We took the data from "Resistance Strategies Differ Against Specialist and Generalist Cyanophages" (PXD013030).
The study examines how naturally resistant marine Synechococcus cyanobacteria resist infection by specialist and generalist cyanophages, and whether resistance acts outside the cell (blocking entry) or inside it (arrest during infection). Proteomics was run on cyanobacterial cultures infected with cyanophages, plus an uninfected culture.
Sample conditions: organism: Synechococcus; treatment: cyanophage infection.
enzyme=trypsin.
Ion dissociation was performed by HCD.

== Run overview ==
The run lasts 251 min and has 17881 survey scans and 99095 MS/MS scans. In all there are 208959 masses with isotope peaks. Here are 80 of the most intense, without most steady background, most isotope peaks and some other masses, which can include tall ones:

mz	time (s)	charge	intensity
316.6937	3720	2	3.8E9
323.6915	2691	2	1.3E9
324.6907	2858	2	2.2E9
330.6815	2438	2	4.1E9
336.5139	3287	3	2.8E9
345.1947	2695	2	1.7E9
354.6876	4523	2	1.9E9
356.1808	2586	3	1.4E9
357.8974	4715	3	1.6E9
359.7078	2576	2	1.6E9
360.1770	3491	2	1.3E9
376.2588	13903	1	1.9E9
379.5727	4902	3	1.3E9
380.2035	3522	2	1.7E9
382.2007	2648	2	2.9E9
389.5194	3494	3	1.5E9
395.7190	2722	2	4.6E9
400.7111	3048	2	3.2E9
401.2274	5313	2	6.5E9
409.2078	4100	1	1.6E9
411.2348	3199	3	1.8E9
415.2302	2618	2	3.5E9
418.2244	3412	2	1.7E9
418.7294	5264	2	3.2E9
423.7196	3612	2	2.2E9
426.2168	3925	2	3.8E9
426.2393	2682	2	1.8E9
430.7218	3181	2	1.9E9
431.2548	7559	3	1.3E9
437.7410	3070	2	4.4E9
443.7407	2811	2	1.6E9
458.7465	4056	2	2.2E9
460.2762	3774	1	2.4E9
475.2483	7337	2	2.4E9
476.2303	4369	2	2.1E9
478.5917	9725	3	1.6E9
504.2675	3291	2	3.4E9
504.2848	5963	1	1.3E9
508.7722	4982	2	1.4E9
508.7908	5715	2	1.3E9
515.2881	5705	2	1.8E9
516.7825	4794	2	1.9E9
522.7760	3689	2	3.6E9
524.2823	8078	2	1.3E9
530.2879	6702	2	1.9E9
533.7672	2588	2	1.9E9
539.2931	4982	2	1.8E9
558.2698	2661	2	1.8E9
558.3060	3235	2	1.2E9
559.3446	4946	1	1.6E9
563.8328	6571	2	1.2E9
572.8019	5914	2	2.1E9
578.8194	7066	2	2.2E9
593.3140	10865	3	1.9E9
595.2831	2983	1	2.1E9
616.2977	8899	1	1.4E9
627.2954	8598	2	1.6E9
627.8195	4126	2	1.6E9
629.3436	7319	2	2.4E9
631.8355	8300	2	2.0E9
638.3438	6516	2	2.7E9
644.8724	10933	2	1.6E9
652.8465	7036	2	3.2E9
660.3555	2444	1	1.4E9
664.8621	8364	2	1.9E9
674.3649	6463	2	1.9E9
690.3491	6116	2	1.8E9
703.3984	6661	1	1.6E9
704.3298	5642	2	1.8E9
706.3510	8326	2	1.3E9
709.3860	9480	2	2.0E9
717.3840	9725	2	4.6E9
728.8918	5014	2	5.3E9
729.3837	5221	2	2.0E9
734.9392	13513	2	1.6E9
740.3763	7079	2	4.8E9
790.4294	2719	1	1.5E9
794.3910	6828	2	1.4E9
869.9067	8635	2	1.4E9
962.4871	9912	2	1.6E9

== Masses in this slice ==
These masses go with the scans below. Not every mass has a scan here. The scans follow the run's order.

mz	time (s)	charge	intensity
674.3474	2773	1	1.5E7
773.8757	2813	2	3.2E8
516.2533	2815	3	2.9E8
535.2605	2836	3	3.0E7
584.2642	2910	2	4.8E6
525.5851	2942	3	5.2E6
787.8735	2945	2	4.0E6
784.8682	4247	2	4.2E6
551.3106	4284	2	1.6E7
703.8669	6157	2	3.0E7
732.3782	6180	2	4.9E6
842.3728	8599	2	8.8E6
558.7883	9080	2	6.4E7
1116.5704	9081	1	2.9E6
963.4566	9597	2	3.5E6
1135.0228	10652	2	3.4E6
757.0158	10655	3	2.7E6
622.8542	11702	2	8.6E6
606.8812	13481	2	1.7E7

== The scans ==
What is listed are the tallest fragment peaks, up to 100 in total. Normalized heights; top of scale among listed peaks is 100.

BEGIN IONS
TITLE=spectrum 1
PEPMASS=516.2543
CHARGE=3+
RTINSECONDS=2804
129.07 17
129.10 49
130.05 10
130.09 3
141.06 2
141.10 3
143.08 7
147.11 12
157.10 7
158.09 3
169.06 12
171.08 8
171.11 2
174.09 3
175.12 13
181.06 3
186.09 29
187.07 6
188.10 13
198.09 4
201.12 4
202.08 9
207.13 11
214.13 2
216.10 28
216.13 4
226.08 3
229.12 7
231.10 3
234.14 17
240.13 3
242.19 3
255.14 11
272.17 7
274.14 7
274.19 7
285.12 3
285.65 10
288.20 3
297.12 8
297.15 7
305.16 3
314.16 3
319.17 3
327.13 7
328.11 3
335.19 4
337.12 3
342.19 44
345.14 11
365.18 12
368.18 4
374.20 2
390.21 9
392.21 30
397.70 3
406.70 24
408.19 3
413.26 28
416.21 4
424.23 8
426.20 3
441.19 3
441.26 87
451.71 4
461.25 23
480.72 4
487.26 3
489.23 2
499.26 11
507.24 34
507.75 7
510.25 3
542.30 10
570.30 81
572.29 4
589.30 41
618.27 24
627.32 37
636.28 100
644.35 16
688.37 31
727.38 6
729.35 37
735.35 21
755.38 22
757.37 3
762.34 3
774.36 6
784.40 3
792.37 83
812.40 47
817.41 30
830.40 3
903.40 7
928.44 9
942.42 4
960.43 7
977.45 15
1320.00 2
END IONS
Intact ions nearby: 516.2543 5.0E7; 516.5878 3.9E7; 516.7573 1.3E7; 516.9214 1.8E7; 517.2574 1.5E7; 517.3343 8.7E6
Match: RGQVEGQGVEDGTSK
Probability correct: 0.99
What each peak is: 636.28 y6+, 441.26 b4+, 792.37 y8+, 570.30 b5+, 129.10 y1-H2O+, 812.40 b8+, 342.19 b3+, 627.32 b6+, 507.24 y5+, 392.21 y4+, 186.09 internal-GQ, 413.26 a4+, 618.27 y6-H2O+, 406.70 b8++, 755.38 b7+, 735.35 y7+, 234.14 y2+, 977.45 y10+, 147.11 y1+, 169.06 internal-EG-H2O, 285.65 b5++, 542.30 a5+, 424.23 b4-NH3+, 903.40 y9-NH3+, 960.43 y10-NH3+, 157.10 internal-GV, 229.12 internal-VE, 774.36 y8-H2O+, 187.07 internal-EG, 727.38 a7+, 451.71 y9-H2O++, 216.13 y2-H2O+, 335.19 y3+, 480.72 y10-NH3++, 201.12 internal-VE-CO, 368.18 y7++, 305.16 b6-H2O++, 130.09 y1-NH3+, 510.25 parent-H2O+++, 314.16 b6++, 397.70 b8-H2O++, 784.40 a8+, 158.09 internal-GQ-CO, 374.20 y4-H2O+, 214.13 b2+, 489.23 y10++

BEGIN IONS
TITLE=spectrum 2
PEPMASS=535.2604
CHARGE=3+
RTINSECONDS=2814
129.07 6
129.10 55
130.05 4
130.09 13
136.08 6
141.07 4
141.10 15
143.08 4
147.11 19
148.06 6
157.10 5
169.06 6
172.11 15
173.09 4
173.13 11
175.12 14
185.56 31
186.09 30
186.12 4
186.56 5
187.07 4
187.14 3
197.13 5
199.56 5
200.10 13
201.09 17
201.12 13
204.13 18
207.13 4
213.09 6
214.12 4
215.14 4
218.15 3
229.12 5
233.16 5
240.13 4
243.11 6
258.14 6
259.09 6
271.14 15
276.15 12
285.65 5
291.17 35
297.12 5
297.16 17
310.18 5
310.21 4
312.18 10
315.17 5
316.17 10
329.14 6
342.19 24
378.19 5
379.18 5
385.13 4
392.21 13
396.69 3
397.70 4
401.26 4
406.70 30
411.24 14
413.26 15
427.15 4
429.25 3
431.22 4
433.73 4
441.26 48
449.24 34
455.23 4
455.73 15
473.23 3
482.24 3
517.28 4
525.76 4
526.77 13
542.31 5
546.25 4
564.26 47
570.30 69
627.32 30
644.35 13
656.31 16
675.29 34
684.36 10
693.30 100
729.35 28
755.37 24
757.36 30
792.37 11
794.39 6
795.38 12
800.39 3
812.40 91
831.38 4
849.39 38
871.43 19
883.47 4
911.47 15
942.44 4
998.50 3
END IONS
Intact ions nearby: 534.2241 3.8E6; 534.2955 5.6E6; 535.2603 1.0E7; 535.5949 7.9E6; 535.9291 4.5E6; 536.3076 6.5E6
Match: no confident match

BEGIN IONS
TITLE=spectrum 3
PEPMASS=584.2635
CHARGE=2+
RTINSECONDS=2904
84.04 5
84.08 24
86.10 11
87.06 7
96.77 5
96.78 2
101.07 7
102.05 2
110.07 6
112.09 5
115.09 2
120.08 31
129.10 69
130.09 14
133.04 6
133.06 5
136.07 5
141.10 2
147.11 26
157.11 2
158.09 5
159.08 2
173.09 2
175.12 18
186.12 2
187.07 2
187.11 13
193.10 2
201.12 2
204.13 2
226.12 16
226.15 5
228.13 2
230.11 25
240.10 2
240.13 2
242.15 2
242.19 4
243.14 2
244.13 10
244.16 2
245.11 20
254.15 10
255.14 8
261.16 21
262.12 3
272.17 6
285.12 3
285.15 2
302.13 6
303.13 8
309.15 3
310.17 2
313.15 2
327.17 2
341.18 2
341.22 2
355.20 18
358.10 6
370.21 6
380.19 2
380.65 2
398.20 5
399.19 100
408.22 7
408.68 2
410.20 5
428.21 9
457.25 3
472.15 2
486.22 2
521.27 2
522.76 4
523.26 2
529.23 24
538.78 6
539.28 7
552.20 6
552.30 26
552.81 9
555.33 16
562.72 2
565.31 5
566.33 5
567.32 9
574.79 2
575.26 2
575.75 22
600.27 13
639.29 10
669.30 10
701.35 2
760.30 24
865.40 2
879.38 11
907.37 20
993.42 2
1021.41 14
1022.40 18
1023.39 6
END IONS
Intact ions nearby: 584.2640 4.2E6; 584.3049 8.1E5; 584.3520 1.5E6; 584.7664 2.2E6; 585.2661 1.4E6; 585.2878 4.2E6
Match: REAGDAC[Carbamidomethyl]FNK
Probability correct: 0.99
What each peak is: 129.10 y1-H2O+, 120.08 Imm-F, 147.11 y1+, 760.30 b7+, 84.08 Imm-K-NH3, 529.23 b5+, 575.75 parent-NH3++, 261.16 y2+, 907.37 b8+, 130.09 y1-NH3+, 1021.41 b9+, 600.27 b6+, 879.38 a8+, 639.29 y5+, 244.13 y2-NH3+, 87.06 Imm-N, 408.22 y3+, 133.04 Imm-C(cam), 84.04 Imm-E-H2O, 112.09 Imm-R-NH3, 575.26 parent-H2O++, 993.42 y9-H2O+, 102.05 Imm-E, 380.65 b7++, 243.14 y2-H2O+

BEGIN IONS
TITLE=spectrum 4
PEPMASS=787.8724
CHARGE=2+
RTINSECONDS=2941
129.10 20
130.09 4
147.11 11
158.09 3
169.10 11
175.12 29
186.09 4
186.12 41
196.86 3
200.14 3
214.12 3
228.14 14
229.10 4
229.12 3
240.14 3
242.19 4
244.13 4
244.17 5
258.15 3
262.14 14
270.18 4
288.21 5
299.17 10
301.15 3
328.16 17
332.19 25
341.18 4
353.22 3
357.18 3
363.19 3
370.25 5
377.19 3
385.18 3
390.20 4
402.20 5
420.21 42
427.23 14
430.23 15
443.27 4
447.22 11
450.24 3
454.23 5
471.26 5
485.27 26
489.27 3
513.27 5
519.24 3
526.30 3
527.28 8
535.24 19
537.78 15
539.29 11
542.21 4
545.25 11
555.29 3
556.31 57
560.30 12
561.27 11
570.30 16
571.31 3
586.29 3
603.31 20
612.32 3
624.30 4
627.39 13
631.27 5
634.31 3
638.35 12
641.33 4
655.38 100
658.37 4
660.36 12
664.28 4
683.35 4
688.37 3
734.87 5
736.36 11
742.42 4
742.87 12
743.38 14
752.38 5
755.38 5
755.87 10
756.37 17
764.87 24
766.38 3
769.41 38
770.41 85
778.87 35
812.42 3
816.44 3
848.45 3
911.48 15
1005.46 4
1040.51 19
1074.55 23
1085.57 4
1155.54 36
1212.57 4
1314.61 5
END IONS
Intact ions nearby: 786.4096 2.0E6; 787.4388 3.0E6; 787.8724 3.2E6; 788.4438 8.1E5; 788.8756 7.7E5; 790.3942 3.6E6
Relative to scan 1, this peptide measures about 27.99 Da heavier. Shared peaks include scan 1's b5+, b7+, b8+ and y1+. Shifted by that mass: scan 1's y3+ to 363.19, y4+ to 420.21, y5+ to 535.24, y6+ to 664.28, y10+ to 1005.46.
Match: RGQVEGQGVEDGTS[Formyl]K
Probability correct: 0.90
What each peak is: 420.21 y4+, 1155.54 b11+, 778.87 parent-H2O++, 129.10 y1-H2O+, 1040.51 b10+, 535.24 y5+, 570.30 b5+, 911.48 b9+, 262.14 y2+, 147.11 y1+, 755.38 b7+, 402.20 y4-H2O+, 244.13 y2-H2O+, 1005.46 y10+, 1212.57 b12+, 664.28 y6+, 130.09 y1-NH3+, 363.19 y3+, 357.18 internal-QVE, 812.42 b8+

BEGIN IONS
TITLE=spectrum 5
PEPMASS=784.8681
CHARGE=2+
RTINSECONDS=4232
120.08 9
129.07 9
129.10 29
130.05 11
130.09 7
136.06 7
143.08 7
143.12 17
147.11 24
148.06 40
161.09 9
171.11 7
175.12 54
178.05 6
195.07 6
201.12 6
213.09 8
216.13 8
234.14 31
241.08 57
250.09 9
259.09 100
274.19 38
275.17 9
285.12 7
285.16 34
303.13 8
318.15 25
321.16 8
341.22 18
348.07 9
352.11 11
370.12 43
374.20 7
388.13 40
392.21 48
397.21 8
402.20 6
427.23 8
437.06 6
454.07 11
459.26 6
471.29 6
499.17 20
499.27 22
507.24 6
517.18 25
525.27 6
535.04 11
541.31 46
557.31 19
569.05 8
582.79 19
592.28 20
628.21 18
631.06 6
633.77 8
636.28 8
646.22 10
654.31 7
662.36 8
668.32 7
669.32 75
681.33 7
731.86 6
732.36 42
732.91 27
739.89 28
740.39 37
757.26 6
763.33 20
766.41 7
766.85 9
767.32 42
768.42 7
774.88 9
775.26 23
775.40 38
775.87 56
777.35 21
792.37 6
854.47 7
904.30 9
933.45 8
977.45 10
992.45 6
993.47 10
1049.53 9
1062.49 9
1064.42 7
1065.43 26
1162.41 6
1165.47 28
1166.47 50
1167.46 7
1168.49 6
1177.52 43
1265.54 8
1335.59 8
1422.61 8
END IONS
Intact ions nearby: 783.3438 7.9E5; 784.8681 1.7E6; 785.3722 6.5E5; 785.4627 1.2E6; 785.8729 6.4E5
Compared with scan 1, this peptide measures about 21.98 Da heavier. Recurring here: scan 1's y1+, y2+, y4+, y5+, y6+, y8+ and y10+. Shifted by that mass: that scan's b5+ to 592.28, b7+ to 777.35.
Match: RGQVEGQGVEDGTSK and a sodium ion in place of a proton (+21.982 Da), position not fixed by the fragments
Probability correct: 0.90
What each peak is: 775.87 parent-H2O++, 392.21 y4+, 1177.52 b11+, 234.14 y2+, 129.10 y1-H2O+, 147.11 y1+, 777.35 b7+, 592.28 b5+, 977.45 y10+, 1062.49 b10+, 1422.61 b14+, 636.28 y6+, 216.13 y2-H2O+, 1335.59 b13+, 933.45 b9+, 130.09 y1-NH3+, 374.20 y4-H2O+, 792.37 y8+, 507.24 y5+

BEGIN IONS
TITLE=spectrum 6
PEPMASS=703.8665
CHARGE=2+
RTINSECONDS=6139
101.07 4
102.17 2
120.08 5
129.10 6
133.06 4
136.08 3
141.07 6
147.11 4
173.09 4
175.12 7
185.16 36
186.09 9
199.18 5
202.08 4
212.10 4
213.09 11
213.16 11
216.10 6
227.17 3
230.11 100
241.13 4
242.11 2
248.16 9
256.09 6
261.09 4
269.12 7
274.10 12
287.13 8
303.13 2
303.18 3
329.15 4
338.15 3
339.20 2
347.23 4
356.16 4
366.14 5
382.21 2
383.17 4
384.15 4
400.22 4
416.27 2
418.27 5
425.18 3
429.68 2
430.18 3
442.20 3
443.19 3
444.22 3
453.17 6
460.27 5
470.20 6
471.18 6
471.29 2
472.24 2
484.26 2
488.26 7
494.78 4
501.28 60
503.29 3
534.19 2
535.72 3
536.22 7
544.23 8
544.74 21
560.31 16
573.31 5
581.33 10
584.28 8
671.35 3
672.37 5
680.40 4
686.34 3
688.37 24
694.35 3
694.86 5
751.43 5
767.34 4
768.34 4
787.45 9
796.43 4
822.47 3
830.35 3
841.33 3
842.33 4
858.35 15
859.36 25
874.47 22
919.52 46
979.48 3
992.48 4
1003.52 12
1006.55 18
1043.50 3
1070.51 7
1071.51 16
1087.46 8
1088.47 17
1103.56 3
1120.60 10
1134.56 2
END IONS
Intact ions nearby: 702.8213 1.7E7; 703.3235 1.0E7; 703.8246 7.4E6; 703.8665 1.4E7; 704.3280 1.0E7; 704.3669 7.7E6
Match: GGATNSPASVFAVTK
Probability correct: 0.99
What each peak is: 230.11 internal-GAT, 919.52 y9+, 1006.55 y10+, 1120.60 y11+, 248.16 y2+, 186.09 b3+, 287.13 b4+, 269.12 b4-H2O+, 129.10 y1-H2O+, 471.18 b6-NH3+, 470.20 b6-H2O+, 694.86 parent-H2O++, 751.43 y7+, 120.08 Imm-F, 418.27 y4+, 460.27 y9++, 573.31 internal-PASVFA, 494.78 y10-H2O++, 384.15 b5-NH3+, 383.17 b5-H2O+, 147.11 y1+, 212.10 internal-GAT-H2O, 347.23 y3+, 822.47 y8+, 1103.56 y11-NH3+, 303.13 internal-TNS

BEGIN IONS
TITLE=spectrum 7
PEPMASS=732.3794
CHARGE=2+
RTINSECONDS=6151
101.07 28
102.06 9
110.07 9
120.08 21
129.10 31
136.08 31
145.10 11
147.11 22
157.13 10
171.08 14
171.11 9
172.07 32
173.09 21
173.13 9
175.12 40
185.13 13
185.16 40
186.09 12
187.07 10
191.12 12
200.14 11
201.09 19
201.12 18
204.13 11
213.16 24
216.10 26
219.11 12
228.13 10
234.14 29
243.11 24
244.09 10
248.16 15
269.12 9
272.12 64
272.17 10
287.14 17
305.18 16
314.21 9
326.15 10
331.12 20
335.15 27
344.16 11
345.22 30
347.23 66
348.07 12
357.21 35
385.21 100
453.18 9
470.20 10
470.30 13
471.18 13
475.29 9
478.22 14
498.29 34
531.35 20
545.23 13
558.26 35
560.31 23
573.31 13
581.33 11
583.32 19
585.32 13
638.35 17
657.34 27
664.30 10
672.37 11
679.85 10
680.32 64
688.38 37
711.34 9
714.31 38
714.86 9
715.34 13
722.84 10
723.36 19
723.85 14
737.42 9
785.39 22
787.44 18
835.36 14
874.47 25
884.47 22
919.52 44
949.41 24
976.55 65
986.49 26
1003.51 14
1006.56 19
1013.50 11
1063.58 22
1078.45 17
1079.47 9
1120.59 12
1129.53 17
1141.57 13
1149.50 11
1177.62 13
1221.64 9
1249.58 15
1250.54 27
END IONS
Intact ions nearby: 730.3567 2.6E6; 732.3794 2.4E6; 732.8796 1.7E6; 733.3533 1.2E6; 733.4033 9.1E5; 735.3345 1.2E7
Against scan 6, the neutral mass is about 57.03 Da heavier. The peaks in common include that scan's y1+, y2+, y3+, y9+, y10+ and y11+. Shifted by that mass: scan 6's b3+ to 243.11, b4+ to 344.16.
Match: [Carbamidomethyl]-GGATNSPASVFAVTK
Probability correct: 0.65
What each peak is: 347.23 y3+, 919.52 y9+, 172.07 b2+, 129.10 y1-H2O+, 243.11 b3+, 147.11 y1+, 120.08 Imm-F, 1006.56 y10+, 248.16 y2+, 545.23 b6+, 1120.59 y11+, 344.16 b4+, 326.15 b4-H2O+, 1221.64 y12+

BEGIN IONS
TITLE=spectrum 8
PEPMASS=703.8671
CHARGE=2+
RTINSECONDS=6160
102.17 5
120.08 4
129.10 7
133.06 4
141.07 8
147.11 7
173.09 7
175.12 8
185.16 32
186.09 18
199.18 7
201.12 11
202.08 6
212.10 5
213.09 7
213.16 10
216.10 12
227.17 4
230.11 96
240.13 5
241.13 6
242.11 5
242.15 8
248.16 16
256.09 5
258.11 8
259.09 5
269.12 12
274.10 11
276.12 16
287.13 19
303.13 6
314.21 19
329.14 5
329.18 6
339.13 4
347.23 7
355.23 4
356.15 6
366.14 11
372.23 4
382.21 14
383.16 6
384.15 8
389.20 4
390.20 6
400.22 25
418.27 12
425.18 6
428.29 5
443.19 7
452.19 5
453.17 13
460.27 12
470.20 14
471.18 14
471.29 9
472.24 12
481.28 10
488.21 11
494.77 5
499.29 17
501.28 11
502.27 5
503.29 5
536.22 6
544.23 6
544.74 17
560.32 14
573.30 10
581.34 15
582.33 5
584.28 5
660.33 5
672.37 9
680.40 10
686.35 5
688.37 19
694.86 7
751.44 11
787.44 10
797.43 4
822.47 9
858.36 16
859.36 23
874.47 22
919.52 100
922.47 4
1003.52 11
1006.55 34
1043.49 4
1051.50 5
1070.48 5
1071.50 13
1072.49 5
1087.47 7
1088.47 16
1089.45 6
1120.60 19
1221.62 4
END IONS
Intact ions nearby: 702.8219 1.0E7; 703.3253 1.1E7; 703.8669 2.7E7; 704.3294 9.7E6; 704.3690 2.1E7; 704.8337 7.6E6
Same precursor as scan 6 and at about the same time. Shared peaks include scan 6's y3+, y4+, y7+, y8+, y9+, y9++, y10+ and y11+.
Match: GGATNSPASVFAVTK
Probability correct: 0.99
What each peak is: 919.52 y9+, 230.11 internal-GAT, 1006.55 y10+, 287.13 b4+, 1120.60 y11+, 186.09 b3+, 248.16 y2+, 471.18 b6-NH3+, 470.20 b6-H2O+, 418.27 y4+, 269.12 b4-H2O+, 460.27 y9++, 751.44 y7+, 488.21 b6+, 573.30 internal-PASVFA, 822.47 y8+, 384.15 b5-NH3+, 694.86 parent-H2O++, 347.23 y3+, 129.10 y1-H2O+, 147.11 y1+, 383.16 b5-H2O+, 303.13 internal-TNS, 494.77 y10-H2O++, 212.10 internal-GAT-H2O, 120.08 Imm-F

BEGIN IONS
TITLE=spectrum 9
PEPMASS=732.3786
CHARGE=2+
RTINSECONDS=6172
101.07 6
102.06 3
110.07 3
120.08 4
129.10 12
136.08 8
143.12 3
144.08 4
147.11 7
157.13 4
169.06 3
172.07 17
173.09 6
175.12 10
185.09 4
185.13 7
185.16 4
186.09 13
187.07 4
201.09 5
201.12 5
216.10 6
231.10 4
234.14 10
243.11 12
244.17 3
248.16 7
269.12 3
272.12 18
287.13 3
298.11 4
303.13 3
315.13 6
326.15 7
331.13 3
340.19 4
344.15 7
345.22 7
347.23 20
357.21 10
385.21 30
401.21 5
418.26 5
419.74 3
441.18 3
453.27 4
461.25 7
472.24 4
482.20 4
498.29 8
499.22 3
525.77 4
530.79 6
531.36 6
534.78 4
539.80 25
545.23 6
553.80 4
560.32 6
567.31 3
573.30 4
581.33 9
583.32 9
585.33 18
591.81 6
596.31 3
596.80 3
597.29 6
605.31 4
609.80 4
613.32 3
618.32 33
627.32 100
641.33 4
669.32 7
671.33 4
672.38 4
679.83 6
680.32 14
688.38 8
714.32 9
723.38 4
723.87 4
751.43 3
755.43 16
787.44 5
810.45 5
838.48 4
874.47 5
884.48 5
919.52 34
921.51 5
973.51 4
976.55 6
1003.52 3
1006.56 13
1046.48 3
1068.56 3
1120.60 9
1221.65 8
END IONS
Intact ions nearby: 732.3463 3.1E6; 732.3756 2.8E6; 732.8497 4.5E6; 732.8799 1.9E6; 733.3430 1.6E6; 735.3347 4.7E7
Against scan 8, this peptide measures about 57.02 Da heavier. Shared peaks include that scan's y1+, y2+, y3+, y4+, y7+, y9+, y10+ and y11+. Shifted by that mass: scan 8's b3+ to 243.11, b4+ to 344.15, b6+ to 545.23.
Match: [Carbamidomethyl]-GGATNSPASVFAVTK
Probability correct: 0.70
What each peak is: 919.52 y9+, 347.23 y3+, 172.07 b2+, 1006.56 y10+, 243.11 b3+, 129.10 y1-H2O+, 1120.60 y11+, 1221.65 y12+, 147.11 y1+, 248.16 y2+, 344.15 b4+, 326.15 b4-H2O+, 545.23 b6+, 418.26 y4+, 573.30 internal-PASVFA, 723.87 parent-NH3++, 144.08 a2+, 723.38 parent-H2O++, 120.08 Imm-F, 287.13 internal-ATN, 751.43 y7+, 269.12 internal-ATN-H2O, 1046.48 b11+, 441.18 b5-NH3+, 303.13 internal-TNS

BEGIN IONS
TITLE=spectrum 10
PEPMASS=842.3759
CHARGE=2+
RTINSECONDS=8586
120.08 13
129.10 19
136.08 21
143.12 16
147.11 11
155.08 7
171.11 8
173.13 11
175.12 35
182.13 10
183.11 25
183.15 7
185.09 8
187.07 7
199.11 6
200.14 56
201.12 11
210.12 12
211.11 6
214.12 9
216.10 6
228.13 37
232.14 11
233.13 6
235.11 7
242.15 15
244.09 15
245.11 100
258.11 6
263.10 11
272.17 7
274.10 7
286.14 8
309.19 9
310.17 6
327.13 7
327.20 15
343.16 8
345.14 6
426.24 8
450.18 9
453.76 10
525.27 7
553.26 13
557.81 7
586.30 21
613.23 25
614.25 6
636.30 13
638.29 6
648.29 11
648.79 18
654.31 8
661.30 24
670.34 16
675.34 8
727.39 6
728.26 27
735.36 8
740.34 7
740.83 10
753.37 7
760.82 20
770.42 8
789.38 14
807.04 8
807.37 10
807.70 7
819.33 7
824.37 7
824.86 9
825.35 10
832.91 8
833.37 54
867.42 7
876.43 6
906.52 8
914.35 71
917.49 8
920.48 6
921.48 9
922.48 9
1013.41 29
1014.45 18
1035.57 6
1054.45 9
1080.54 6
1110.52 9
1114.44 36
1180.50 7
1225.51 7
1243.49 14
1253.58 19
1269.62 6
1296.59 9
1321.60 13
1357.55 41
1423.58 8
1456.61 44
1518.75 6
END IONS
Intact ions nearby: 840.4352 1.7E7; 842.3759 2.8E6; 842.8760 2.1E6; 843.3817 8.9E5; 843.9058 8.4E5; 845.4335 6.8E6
Match: QVVNETVWDYC[Carbamidomethyl]DR
Probability correct: 0.99
What each peak is: 914.35 y6+, 200.14 a2+, 833.37 parent-H2O++, 1456.61 y11+, 1357.55 y10+, 228.13 b2+, 175.12 y1+, 1013.41 y7+, 728.26 y5+, 183.11 internal-TV-H2O, 613.23 y4+, 136.08 Imm-Y, 327.20 b3+, 244.09 internal-NE, 553.26 b5-NH3+, 210.12 b2-H2O+, 173.13 internal-TV-CO, 201.12 internal-TV, 214.12 internal-VN, 309.19 b3-H2O+, 450.18 y3+, 343.16 internal-VNE, 654.31 b6-NH3+, 327.13 internal-NET-H2O, 753.37 b7-NH3+, 310.17 b3-NH3+, 216.10 internal-NE-CO, 345.14 internal-NET, 211.11 b2-NH3+

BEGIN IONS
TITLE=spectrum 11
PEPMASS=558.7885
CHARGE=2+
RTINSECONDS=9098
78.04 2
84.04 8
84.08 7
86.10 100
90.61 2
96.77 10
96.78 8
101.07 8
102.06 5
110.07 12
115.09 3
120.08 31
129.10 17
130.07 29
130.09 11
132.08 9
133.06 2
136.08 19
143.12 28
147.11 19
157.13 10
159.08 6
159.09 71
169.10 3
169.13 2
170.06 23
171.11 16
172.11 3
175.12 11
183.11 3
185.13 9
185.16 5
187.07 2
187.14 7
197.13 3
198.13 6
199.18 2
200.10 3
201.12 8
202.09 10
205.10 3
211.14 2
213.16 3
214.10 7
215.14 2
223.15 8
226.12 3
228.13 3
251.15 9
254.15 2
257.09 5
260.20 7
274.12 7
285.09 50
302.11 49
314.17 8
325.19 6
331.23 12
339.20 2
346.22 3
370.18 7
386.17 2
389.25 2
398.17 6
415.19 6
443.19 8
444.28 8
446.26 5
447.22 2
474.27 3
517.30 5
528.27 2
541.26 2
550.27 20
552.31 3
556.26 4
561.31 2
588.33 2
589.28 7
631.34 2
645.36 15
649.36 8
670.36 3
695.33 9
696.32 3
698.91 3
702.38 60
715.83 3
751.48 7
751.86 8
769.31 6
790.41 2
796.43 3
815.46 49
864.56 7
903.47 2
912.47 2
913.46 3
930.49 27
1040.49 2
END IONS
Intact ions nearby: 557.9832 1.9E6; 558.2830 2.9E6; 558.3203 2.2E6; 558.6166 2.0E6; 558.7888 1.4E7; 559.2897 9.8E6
Match: WDLGGAADAIK
Probability correct: 0.99
What each peak is: 86.10 Imm-L/I, 159.09 Imm-W, 702.38 y8+, 815.46 y9+, 302.11 b2+, 143.12 internal-LG-CO, 930.49 y10+, 550.27 parent-NH3++, 147.11 y1+, 129.10 y1-H2O+, 171.11 internal-LG, 645.36 y7+, 331.23 y3+, 130.09 y1-NH3+, 157.13 internal-AI-CO, 185.13 internal-AI, 84.08 Imm-K-NH3, 274.12 a2+, 260.20 y2+, 159.08 internal-AD-CO, 415.19 b3+, 517.30 y5+, 446.26 y4+, 913.46 y10-NH3+, 228.13 internal-LGG, 200.10 internal-GAA, 187.07 internal-AD, 912.47 y10-H2O+, 588.33 y6+

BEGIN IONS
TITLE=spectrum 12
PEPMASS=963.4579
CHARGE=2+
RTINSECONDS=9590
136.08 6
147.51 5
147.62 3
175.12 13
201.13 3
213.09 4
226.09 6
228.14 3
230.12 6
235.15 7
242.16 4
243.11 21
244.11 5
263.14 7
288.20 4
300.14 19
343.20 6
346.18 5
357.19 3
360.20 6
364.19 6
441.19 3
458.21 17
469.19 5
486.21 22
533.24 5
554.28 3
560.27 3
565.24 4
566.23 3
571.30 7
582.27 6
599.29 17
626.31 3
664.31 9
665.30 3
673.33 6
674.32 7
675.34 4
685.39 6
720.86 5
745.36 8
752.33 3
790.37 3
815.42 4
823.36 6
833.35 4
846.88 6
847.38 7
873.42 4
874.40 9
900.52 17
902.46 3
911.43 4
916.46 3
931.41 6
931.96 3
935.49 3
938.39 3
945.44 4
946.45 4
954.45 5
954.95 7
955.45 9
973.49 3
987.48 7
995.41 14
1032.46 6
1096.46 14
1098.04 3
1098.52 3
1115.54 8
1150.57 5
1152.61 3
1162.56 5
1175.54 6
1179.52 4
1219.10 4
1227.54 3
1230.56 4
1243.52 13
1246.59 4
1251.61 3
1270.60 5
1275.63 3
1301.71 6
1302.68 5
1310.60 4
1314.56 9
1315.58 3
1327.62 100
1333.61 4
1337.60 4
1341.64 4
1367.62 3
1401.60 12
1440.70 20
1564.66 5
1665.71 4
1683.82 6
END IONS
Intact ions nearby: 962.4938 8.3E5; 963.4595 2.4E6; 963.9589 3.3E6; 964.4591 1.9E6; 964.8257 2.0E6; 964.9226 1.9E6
Match: NQGWLPDQLEANAEGQR
Probability correct: 0.99
What each peak is: 1327.62 y12+, 486.21 b4+, 1440.70 y13+, 300.14 b3+, 599.29 b5+, 458.21 a4+, 664.31 y12++, 874.40 y8+, 955.45 parent-NH3++ iso1, 1115.54 y10+, 745.36 y7+, 987.48 y9+, 571.30 a5+, 954.95 parent-NH3++, 674.32 y6+, 582.27 b5-NH3+, 360.20 y3+, 1683.82 y15+, 720.86 y13++, 954.45 parent-H2O++, 1230.56 y11+, 1310.60 y12-NH3+, 560.27 y5+, 357.19 internal-GWL, 1098.52 y10-NH3+
Apparently also in the isolation window: YVTYSAFTGDASVM[Oxidation]EDR (2+), giving 364.19 b3+, 566.23 y4+, 752.33 y6+, 823.36 y7+, 938.39 y8+, 995.41 y9+, 1096.46 y10+, 1243.52 y11+, 1314.56 y12+, 1401.60 y13+, 1564.66 y14+, 1665.71 y15+

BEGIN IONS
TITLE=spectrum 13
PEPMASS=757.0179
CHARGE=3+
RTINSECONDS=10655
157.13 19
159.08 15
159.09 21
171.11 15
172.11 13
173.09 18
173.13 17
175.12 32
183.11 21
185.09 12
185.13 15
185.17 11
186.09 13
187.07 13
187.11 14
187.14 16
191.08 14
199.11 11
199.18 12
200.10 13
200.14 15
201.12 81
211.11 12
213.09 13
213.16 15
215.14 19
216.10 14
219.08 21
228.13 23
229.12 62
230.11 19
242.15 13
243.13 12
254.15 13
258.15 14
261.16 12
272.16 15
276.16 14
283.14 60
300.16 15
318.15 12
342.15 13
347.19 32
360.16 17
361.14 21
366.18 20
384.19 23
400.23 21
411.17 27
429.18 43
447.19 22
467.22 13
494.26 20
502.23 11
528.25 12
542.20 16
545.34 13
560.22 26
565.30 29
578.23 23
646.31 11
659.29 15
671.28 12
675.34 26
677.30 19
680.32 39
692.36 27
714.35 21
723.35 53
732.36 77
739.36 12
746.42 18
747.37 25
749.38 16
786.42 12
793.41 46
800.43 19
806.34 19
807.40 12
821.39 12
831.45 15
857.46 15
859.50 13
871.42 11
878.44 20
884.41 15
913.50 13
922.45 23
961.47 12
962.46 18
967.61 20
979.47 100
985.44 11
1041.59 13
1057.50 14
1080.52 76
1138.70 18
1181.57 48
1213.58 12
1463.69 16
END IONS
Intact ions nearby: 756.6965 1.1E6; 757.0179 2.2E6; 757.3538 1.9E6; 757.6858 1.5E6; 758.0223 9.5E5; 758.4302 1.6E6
Match: EVMSMVEPGQTTGELDAFAEK
Probability correct: 0.99
What each peak is: 979.47 y9+, 201.12 a2+, 732.36 y14++, 1080.52 y10+, 229.12 b2+, 283.14 internal-PGQ, 723.35 y14-H2O++, 1181.57 y11+, 793.41 y7+, 429.18 b4-H2O+, 680.32 y6+, 347.19 y3+, 565.30 y5+, 560.22 b5-H2O+, 384.19 internal-PGQT, 922.45 y8+, 578.23 b5+, 447.19 b4+, 219.08 internal-MS, 494.26 y4+, 806.34 b7+, 230.11 internal-QT, 677.30 b6+, 215.14 internal-EL-CO, 360.16 b3+, 1463.69 y14+, 659.29 b6-H2O+, 300.16 internal-GEL, 159.08 internal-TG, 276.16 y2+, 258.15 y2-H2O+, 191.08 internal-MS-CO, 186.09 internal-GQ, 187.07 internal-GE, 342.15 b3-H2O+, 211.11 b2-H2O+, 318.15 internal-VMS, 961.47 y9-H2O+, 243.13 internal-EL, 646.31 y12-H2O++

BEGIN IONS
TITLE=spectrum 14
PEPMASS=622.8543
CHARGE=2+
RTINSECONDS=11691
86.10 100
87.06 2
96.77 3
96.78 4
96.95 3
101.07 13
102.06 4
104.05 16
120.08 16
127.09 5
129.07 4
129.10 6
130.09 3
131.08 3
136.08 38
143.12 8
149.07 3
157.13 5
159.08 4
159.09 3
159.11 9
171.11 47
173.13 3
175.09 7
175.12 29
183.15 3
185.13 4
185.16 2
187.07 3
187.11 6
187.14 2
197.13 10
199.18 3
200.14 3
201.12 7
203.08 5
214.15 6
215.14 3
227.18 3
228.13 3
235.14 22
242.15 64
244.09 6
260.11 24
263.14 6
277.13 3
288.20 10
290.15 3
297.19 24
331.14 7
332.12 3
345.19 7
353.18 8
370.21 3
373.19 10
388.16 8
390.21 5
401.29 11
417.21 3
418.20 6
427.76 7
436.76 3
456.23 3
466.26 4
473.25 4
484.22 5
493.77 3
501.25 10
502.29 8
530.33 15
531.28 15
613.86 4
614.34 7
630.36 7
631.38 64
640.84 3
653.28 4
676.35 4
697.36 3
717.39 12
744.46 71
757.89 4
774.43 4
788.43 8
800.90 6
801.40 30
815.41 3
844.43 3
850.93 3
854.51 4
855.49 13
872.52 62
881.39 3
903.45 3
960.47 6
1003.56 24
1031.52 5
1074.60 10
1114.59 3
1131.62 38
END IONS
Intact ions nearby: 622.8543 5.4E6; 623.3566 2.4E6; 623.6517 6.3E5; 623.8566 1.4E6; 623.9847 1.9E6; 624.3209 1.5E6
Match: IGAMQLTELLR
Probability correct: 0.99
What each peak is: 86.10 Imm-L/I, 744.46 y6+, 242.15 b3+, 631.38 y5+, 872.52 y7+, 171.11 b2+, 1131.62 y10+, 175.12 y1+, 260.11 internal-MQ, 1003.56 y8+, 104.05 Imm-M, 530.33 y4+, 855.49 y7-NH3+, 101.07 Imm-Q, 401.29 y3+, 288.20 y2+, 1074.60 y9+, 197.13 internal-LT-H2O, 373.19 b4+, 501.25 b5+, 388.16 internal-GAMQ, 143.12 a2+, 502.29 y8++, 331.14 internal-AMQ, 427.76 y7-H2O++, 345.19 a4+, 175.09 internal-AM-CO, 214.15 a3+, 203.08 internal-AM, 484.22 b5-NH3+, 854.51 y7-H2O+, 473.25 a5+, 129.07 internal-GA, 102.06 Imm-E, 493.77 y8-NH3++, 1114.59 y10-NH3+, 215.14 internal-LT, 436.76 y7++, 199.18 internal-LL-CO, 227.18 internal-LL, 844.43 b8+, 187.14 internal-LT-CO

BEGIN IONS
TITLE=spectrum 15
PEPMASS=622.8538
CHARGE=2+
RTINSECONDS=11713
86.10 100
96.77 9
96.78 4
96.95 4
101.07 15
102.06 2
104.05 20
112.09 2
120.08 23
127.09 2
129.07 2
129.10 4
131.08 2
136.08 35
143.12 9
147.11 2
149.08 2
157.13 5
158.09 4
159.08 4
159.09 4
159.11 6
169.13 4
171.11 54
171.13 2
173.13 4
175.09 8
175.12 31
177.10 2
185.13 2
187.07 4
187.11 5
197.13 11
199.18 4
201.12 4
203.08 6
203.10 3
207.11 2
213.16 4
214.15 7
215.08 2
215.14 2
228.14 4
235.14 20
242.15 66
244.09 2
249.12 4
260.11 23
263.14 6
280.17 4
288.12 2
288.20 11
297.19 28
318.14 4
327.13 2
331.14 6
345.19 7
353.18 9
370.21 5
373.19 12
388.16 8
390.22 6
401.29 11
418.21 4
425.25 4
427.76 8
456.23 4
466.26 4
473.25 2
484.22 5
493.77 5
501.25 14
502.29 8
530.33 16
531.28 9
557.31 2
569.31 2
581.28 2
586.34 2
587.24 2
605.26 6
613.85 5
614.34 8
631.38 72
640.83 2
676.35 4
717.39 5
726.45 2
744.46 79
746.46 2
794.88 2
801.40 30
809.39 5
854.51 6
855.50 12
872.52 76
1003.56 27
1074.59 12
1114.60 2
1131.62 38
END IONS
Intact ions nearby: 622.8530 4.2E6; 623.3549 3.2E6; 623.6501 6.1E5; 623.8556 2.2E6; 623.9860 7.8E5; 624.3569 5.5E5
Same precursor as scan 14 and at about the same time. Recurring here: that scan's y4+, y5+, y6+, y7+, y8+, y8++, y9+ and y10+.
Match: IGAMQLTELLR
Probability correct: 0.99
What each peak is: 86.10 Imm-L/I, 744.46 y6+, 872.52 y7+, 631.38 y5+, 242.15 b3+, 171.11 b2+, 1131.62 y10+, 175.12 y1+, 1003.56 y8+, 260.11 internal-MQ, 104.05 Imm-M, 530.33 y4+, 101.07 Imm-Q, 501.25 b5+, 373.19 b4+, 1074.59 y9+, 855.50 y7-NH3+, 288.20 y2+, 401.29 y3+, 197.13 internal-LT-H2O, 143.12 a2+, 502.29 y8++, 175.09 internal-AM-CO, 427.76 y7-H2O++, 388.16 internal-GAMQ, 345.19 a4+, 214.15 a3+, 331.14 internal-AMQ, 203.08 internal-AM, 854.51 y7-H2O+, 613.85 parent-H2O++, 484.22 b5-NH3+, 493.77 y8-NH3++, 158.09 y1-NH3+, 473.25 a5+, 129.07 internal-GA, 102.06 Imm-E, 215.14 internal-LT, 557.31 y10-H2O++, 1114.60 y10-NH3+, 112.09 Imm-R-NH3, 726.45 y6-H2O+

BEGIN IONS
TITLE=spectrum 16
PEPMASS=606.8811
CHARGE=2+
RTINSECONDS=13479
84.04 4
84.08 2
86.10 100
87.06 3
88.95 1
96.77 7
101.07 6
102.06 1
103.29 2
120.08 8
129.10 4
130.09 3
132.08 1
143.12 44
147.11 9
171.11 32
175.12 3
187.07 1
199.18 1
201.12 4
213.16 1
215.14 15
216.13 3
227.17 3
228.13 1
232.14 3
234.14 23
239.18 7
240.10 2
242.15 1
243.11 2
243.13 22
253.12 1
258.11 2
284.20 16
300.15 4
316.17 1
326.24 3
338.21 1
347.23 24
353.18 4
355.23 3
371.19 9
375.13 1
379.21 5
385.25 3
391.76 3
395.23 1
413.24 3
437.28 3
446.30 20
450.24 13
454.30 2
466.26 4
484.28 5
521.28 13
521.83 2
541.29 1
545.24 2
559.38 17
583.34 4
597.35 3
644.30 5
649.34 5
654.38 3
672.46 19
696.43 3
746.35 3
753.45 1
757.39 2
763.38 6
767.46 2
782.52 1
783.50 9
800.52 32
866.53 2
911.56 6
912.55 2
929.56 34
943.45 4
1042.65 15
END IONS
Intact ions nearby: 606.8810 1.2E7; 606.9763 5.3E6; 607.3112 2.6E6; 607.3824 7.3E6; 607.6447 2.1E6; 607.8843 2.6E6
Match: GLLEQLLVLSK
Probability correct: 0.99
What each peak is: 86.10 Imm-L/I, 143.12 a2+, 929.56 y8+, 800.52 y7+, 171.11 b2+, 347.23 y3+, 234.14 y2+, 243.13 internal-LE, 446.30 y4+, 672.46 y6+, 559.38 y5+, 284.20 b3+, 1042.65 y9+, 215.14 internal-LE-CO, 371.19 internal-LEQ, 147.11 y1+, 783.50 y7-NH3+, 101.07 Imm-Q, 911.56 y8-H2O+, 484.28 internal-LLEQ, 129.10 y1-H2O+, 84.04 Imm-E-H2O, 353.18 internal-LEQ-H2O, 201.12 internal-LS, 413.24 b4+, 130.09 y1-NH3+, 326.24 internal-LLV, 216.13 y2-H2O+, 654.38 b6+, 391.76 y7-H2O++, 227.17 internal-LL, 355.23 internal-QLL, 385.25 a4+, 454.30 internal-QLLV, 84.08 Imm-K-NH3, 240.10 internal-EQ-H2O, 521.83 y9++, 912.55 y8-NH3+, 258.11 internal-EQ, 767.46 b7+, 866.53 b8+, 242.15 internal-QL, 541.29 b5+, 102.06 Imm-E, 395.23 b4-H2O+, 199.18 internal-LL-CO, 213.16 internal-LV, 782.52 y7-H2O+
Apparently also in the isolation window: LGVDC[Carbamidomethyl]VIADINQAAFGR (3+), giving 175.12 y1+, 232.14 y2+, 379.21 y3+, 450.24 y4+, 521.28 y5+, 545.24 b5+, 649.34 y6+, 757.39 b7+, 763.38 y7+, 943.45 b9+

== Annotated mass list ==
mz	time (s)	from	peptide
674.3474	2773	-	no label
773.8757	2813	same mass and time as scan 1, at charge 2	RGQVEGQGVEDGTSK
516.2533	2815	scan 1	RGQVEGQGVEDGTSK
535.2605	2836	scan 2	no label
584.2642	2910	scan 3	REAGDAC[Carbamidomethyl]FNK
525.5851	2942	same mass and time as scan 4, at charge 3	RGQVEGQGVEDGTS[Formyl]K
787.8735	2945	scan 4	RGQVEGQGVEDGTS[Formyl]K
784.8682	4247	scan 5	RGQVEGQGVEDGTSK with a sodium ion in place of a proton (+21.982 Da); the site is not settled
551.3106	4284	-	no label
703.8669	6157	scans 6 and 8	GGATNSPASVFAVTK
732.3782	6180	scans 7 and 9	[Carbamidomethyl]-GGATNSPASVFAVTK (uncertain)
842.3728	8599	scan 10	QVVNETVWDYC[Carbamidomethyl]DR
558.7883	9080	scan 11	WDLGGAADAIK
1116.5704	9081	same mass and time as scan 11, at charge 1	WDLGGAADAIK
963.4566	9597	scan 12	NQGWLPDQLEANAEGQR
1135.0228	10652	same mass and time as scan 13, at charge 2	EVMSMVEPGQTTGELDAFAEK
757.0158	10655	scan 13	EVMSMVEPGQTTGELDAFAEK
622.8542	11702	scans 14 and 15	IGAMQLTELLR
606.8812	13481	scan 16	GLLEQLLVLSK